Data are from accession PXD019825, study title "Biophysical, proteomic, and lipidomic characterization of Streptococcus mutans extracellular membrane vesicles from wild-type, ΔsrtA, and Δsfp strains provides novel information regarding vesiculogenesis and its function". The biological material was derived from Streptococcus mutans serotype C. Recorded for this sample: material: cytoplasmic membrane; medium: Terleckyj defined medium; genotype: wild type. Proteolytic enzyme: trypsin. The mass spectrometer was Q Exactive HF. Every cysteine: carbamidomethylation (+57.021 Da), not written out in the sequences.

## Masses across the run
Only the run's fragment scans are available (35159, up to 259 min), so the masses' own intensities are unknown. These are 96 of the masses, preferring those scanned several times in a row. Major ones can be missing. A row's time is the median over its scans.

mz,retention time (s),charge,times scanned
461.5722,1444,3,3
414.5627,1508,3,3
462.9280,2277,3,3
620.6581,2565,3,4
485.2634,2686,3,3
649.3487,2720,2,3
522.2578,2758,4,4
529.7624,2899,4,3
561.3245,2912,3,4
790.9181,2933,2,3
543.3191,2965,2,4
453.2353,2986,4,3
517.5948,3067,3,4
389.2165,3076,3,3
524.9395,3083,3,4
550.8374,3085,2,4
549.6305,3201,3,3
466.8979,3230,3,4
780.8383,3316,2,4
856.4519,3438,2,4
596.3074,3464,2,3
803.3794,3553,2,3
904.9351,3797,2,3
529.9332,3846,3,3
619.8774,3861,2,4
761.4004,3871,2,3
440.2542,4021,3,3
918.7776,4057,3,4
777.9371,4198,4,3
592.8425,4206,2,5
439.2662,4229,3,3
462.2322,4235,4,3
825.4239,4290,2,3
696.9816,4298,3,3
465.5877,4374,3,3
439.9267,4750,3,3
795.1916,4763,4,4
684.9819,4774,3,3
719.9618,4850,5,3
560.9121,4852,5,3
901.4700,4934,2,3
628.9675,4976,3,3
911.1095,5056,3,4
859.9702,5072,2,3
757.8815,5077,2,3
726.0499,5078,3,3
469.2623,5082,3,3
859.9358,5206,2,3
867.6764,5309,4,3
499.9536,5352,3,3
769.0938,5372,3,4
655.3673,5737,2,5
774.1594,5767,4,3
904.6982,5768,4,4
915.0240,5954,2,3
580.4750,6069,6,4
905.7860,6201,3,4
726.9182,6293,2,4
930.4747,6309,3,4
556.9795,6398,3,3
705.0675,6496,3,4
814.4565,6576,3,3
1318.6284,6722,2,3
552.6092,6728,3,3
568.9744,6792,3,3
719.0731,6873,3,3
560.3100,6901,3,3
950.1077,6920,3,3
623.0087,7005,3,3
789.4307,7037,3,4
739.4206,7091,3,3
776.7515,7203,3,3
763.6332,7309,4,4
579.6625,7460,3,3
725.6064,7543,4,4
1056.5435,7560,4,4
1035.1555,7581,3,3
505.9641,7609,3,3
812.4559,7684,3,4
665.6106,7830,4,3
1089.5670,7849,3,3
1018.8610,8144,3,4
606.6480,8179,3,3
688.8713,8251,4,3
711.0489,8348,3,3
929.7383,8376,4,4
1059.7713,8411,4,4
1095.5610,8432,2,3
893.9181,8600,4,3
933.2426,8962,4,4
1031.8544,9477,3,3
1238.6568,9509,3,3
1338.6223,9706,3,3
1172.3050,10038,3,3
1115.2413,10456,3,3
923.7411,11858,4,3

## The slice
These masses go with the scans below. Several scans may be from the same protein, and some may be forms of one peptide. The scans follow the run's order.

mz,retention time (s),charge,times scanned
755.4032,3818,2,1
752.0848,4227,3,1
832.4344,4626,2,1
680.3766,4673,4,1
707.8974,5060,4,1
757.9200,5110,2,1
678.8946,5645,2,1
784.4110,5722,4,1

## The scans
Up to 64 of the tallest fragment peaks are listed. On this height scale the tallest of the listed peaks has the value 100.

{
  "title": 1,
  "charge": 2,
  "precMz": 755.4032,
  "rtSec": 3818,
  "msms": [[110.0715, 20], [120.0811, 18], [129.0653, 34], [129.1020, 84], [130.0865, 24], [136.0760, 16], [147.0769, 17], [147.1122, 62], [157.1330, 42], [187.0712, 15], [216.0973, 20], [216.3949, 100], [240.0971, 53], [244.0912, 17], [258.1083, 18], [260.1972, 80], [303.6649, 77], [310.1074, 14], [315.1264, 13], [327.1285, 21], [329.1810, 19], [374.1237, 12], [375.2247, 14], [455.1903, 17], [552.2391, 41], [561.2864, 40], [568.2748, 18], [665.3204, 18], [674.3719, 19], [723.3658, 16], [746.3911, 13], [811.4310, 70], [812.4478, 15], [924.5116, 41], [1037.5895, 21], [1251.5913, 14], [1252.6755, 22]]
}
Fragment matches: 147.1122: y1 +K, 260.1972: y2 +L, 375.2247: y3 +D, 561.2864: y5 +AD, 674.3719: y6 +L, 811.4310: y7 +H, 924.5116: y8 +I, 1037.5895: y9 +L, 1252.6755: y11 +SQ, 258.1083: b2 +EQ, 129.1020: y1-H2O, 130.0865: y1-NH3, 329.1810: y6-NH3++, 240.0971: b2-H2O, 327.1285: b3-H2O, 455.1903: b4-H2O, 568.2748: b5-H2O, 746.3911: precursor-H2O++, 187.0712: int AD, 216.0973: int QS, 110.0715: H immonium
Top hit: EQSQLIHLADDLK
P(correct): 0.90
Source protein: ATP-dependent Clp protease ATP-binding subunit (IGS65_005135, A0AAX1JZI0)

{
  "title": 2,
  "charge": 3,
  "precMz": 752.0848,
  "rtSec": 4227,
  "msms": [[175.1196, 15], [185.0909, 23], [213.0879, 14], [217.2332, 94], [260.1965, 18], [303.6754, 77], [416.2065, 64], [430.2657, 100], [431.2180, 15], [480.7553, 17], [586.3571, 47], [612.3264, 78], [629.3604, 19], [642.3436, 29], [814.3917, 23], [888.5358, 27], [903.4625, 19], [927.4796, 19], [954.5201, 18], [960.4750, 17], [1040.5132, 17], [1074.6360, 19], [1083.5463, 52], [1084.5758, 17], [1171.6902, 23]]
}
Fragment matches: 260.1965: y2 +LK, 888.5358: y8, 1074.6360: y10 +SV, 1171.6902: y11 +P, 416.2065: b3 +RMQ, 612.3264: b5 +PV, 954.5201: b8 +KVD, 185.0909: int PS
Top hit: RMQPVKVDEPSVAETITILK
P(correct): 0.90
Source protein: ATP-dependent Clp protease ATP-binding subunit (IGS65_005135, A0AAX1JZI0)
Probable second peptide in the scan: RLQHYYVVYGSQNNQLIIGDPDPSVK (4+), giving 430.2657: y4, 642.3436: y6, 814.3917: y8, 927.4796: y9

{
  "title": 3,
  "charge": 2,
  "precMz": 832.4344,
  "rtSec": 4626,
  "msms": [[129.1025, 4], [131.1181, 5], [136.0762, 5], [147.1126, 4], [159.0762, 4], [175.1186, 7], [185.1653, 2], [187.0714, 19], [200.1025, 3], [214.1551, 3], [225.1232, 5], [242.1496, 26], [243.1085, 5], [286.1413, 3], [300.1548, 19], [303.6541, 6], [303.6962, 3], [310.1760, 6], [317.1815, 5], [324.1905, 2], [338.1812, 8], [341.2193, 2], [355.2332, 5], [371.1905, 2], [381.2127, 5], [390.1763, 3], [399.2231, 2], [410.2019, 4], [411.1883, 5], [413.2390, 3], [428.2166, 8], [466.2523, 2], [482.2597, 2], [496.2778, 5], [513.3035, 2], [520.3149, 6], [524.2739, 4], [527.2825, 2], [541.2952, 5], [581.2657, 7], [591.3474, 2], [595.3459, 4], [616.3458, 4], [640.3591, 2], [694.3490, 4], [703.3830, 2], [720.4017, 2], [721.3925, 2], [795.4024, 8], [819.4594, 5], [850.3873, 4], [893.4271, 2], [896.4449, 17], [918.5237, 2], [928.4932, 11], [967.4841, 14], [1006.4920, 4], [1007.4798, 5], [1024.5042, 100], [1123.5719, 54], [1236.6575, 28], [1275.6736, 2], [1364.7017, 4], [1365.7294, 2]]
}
Fragment matches: 175.1186: y1 +R, 338.1812: y2 +Y, 581.2657: y4 +NE, 694.3490: y5 +L, 795.4024: y6 +T, 896.4449: y7 +T, 967.4841: y8 +A, 1024.5042: y9 +G, 1123.5719: y10 +V, 1236.6575: y11 +L, 1364.7017: y12 +Q, 187.0714: b2 +GE, 300.1548: b3 +L, 428.2166: b4 +Q, 541.2952: b5 +L, 640.3591: b6 +V, 1006.4920: y9-H2O, 1007.4798: y9-NH3, 410.2019: b4-H2O, 411.1883: b4-NH3, 524.2739: b5-NH3, 159.0762: a2, 513.3035: a5, 214.1551: int LQ-CO, 242.1496: int LQ, 341.2193: int QLV, 355.2332: int LQL, 371.1905: int ELQ, 136.0762: Y immonium
Top hit: GELQLVGATTLNEYR
P(correct): 0.99
Source protein: ATP-dependent Clp protease ATP-binding subunit (IGS65_005135, A0AAX1JZI0)
Probable second peptide in the scan: NQFYALPQSPQMLK (2+), giving 147.1126: y1, 243.1085: b2, 390.1763: b3, 616.3458: y5, 703.3830: y6, 928.4932: y8, 1275.6736: y11

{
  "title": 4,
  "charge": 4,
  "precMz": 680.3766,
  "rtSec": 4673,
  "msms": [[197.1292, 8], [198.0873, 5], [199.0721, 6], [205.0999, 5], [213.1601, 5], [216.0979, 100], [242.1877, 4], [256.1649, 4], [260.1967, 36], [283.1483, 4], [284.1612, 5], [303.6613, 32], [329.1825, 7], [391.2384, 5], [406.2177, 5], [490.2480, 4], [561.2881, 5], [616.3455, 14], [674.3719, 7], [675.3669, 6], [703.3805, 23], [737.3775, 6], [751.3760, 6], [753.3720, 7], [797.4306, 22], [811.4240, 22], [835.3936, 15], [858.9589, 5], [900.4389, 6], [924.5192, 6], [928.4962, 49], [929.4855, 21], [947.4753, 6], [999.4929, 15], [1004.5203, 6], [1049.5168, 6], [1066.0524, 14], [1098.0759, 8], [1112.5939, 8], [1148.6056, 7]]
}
Against scan 1, the neutral mass is about 1208.69 Da heavier. The peaks in common include scan 1's y2, y5, y6, y7 and y8.
Fragment matches: 260.1967: y2 +LK, 490.2480: y4 +DD, 561.2881: y5 +A, 674.3719: y6 +L, 811.4240: y7 +H, 406.2177: y7++, 924.5192: y8 +I, 797.4306: y21+++, 216.0979: b2 +TN, 329.1825: b3 +I, 242.1877: y2-H2O, 198.0873: b2-H2O, 199.0721: b2-NH3, 197.1292: int PV
Top hit: TNIPVGELKEKEQSQLIHLADDLK
P(correct): 0.90
Source protein: ATP-dependent Clp protease ATP-binding subunit (IGS65_005135, A0AAX1JZI0)

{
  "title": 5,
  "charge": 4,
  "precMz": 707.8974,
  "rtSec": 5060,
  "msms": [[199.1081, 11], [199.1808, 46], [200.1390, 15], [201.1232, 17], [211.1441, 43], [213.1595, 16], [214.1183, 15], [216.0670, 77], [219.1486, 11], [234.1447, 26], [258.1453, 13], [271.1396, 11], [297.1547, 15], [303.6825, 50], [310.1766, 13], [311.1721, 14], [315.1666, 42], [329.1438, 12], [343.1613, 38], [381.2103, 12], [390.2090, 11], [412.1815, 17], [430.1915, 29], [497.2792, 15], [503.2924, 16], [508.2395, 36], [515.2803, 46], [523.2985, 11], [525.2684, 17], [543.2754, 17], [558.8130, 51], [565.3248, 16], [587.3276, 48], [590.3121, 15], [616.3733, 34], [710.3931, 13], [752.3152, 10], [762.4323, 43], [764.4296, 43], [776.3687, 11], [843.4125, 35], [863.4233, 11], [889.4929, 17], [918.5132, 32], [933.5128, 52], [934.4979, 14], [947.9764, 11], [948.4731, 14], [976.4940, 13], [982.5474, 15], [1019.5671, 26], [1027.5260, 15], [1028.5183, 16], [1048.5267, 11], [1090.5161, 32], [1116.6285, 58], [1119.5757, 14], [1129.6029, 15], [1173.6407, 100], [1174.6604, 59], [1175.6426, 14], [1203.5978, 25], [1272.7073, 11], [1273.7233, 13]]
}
Fragment matches: 234.1447: y2 +SK, 762.4323: y7, 918.5132: y9 +GV, 1019.5671: y10 +T, 1116.6285: y11 +P, 558.8130: y11++, 1173.6407: y12 +G, 587.3276: y12++, 1272.7073: y13 +V, 710.3931: y14++ +F, 503.2924: b10++, 214.1183: int GVG, 258.1453: int IGS, 315.1666: int TGVG
Top hit: VGLGTPNRPIGSFLFVGPTGVGKTELSK
P(correct): 0.90
Source protein: ATP-dependent Clp protease ATP-binding subunit (IGS65_005135, A0AAX1JZI0)

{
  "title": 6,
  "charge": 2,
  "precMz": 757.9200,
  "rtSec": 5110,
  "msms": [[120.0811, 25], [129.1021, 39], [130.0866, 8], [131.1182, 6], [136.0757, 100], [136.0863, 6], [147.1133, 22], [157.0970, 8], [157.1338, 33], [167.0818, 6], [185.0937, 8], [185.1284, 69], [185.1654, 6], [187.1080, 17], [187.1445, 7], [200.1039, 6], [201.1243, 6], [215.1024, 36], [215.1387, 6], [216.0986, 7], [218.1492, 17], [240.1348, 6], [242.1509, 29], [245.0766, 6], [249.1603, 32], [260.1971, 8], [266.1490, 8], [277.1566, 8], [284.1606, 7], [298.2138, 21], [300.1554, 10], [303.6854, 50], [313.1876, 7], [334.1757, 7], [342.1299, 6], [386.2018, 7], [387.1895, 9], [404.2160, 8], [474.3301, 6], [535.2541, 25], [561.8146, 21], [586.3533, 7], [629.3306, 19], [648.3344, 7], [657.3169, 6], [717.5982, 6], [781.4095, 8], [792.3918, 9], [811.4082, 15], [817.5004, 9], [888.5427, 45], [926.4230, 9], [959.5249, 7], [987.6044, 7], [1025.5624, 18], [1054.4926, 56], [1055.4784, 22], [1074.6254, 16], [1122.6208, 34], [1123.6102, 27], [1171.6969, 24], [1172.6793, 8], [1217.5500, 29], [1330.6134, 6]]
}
Compared with scan 2, the neutral mass is about 739.41 Da lighter. Shared peaks include that scan's y2, y8 and y11.
Fragment matches: 147.1133: y1 +K, 260.1971: y2 +L, 474.3301: y4 +TI, 817.5004: y7 +ETI, 888.5427: y8 +A, 987.6044: y9 +V, 1171.6969: y11 +PS, 586.3533: y11++, 215.1024: b2 +VD, 129.1021: y1-H2O, 130.0866: y1-NH3, 187.1080: a2
Top hit: VDEPSVAETITILK
P(correct): 0.99
Source protein: ATP-dependent Clp protease ATP-binding subunit (IGS65_005135, A0AAX1JZI0)
Probable second peptide in the scan: LALYGADYLMQEK (2+), giving 185.1284: b2, 298.2138: b3, 404.2160: y3, 535.2541: y4, 811.4082: y6, 1054.4926: y9, 1217.5500: y10

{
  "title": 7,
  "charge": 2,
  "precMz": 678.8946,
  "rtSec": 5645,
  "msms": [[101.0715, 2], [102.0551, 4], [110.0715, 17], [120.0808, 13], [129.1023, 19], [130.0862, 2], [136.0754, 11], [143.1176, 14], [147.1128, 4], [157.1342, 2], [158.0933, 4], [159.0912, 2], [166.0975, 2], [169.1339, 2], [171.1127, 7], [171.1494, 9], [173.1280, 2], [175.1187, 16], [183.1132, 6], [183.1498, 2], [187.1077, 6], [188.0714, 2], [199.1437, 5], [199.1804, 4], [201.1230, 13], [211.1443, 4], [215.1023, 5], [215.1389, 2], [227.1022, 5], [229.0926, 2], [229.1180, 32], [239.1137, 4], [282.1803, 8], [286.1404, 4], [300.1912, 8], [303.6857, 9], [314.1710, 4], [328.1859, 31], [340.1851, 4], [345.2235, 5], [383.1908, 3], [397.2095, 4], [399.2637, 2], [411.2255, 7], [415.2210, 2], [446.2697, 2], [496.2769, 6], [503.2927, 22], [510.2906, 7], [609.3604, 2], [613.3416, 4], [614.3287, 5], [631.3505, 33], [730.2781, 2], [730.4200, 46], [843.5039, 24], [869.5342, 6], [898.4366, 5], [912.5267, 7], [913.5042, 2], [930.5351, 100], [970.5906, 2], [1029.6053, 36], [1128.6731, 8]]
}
Fragment matches: 175.1187: y1 +R, 345.2235: y3 +GI, 446.2697: y4 +T, 503.2927: y5 +G, 631.3505: y6 +Q, 730.4200: y7 +V, 843.5039: y8 +L, 930.5351: y9 +S, 1029.6053: y10 +V, 1128.6731: y11 +V, 229.1180: b2 +LD, 328.1859: b3 +V, 158.0933: y1-NH3, 613.3416: y6-H2O, 614.3287: y6-NH3, 912.5267: y9-H2O, 913.5042: y9-NH3, 496.2769: b5-H2O, 609.3604: b6-H2O, 201.1230: a2, 300.1912: a3, 143.1176: int GI-CO, 171.1127: int GI, 171.1494: int VV-CO, 187.1077: int VS, 199.1437: int VV, 215.1023: int DV, 314.1710: int DVV, 101.0715: Q immonium
Top hit: LDVVSLVQGTGIR
P(correct): 0.99
Source protein: ATP-dependent Clp protease ATP-binding subunit (IGS65_005135, A0AAX1JZI0)

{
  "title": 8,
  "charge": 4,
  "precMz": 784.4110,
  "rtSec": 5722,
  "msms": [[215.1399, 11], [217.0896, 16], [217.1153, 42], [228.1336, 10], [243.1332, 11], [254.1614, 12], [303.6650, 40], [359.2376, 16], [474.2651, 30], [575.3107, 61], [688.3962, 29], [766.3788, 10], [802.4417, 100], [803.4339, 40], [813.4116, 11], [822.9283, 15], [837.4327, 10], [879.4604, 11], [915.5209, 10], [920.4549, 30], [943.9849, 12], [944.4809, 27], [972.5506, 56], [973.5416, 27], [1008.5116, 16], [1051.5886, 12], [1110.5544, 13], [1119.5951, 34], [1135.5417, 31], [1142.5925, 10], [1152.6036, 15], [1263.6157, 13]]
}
Fragment matches: 359.2376: y3 +IAR, 474.2651: y4 +D, 575.3107: y5 +T, 688.3962: y6 +L, 802.4417: y7 +N, 915.5209: y8 +I, 972.5506: y9 +G, 1119.5951: y10 +F, 254.1614: b2 +RP, 920.4549: b9, 1135.5417: b11 +SQ, 766.3788: b15++, 822.9283: b16++ +L, 879.4604: b17++ +L, 943.9849: b18++ +E, 1008.5116: b19++ +E, 1110.5544: b21++ +FG, 215.1399: int LT, 228.1336: int IN, 243.1332: int LE
Top hit: RPGGPQQQASQKPNGLLEEFGINLTDIAR
P(correct): 0.99
Source protein: ATP-dependent Clp protease ATP-binding subunit (IGS65_005135, A0AAX1JZI0)

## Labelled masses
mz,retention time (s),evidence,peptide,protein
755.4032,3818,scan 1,EQSQLIHLADDLK,ATP-dependent Clp protease ATP-binding subunit (A0AAX1JZI0)
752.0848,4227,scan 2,RMQPVKVDEPSVAETITILK,ATP-dependent Clp protease ATP-binding subunit (A0AAX1JZI0)
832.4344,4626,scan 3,GELQLVGATTLNEYR,ATP-dependent Clp protease ATP-binding subunit (A0AAX1JZI0)
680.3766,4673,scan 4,TNIPVGELKEKEQSQLIHLADDLK,ATP-dependent Clp protease ATP-binding subunit (A0AAX1JZI0)
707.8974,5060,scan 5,VGLGTPNRPIGSFLFVGPTGVGKTELSK,ATP-dependent Clp protease ATP-binding subunit (A0AAX1JZI0)
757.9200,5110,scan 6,VDEPSVAETITILK,ATP-dependent Clp protease ATP-binding subunit (A0AAX1JZI0)
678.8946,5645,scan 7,LDVVSLVQGTGIR,ATP-dependent Clp protease ATP-binding subunit (A0AAX1JZI0)
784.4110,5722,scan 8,RPGGPQQQASQKPNGLLEEFGINLTDIAR,ATP-dependent Clp protease ATP-binding subunit (A0AAX1JZI0)

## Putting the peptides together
- Scans 1, 2, 3, 4, 5, 6, 7 and 8: 8 peptides of ATP-dependent Clp protease ATP-binding subunit (IGS65_005135, A0AAX1JZI0). These scans cover residues 98-126, 193-205, 259-273, 284-303, 427-450 and 472-499 of its 753 residues.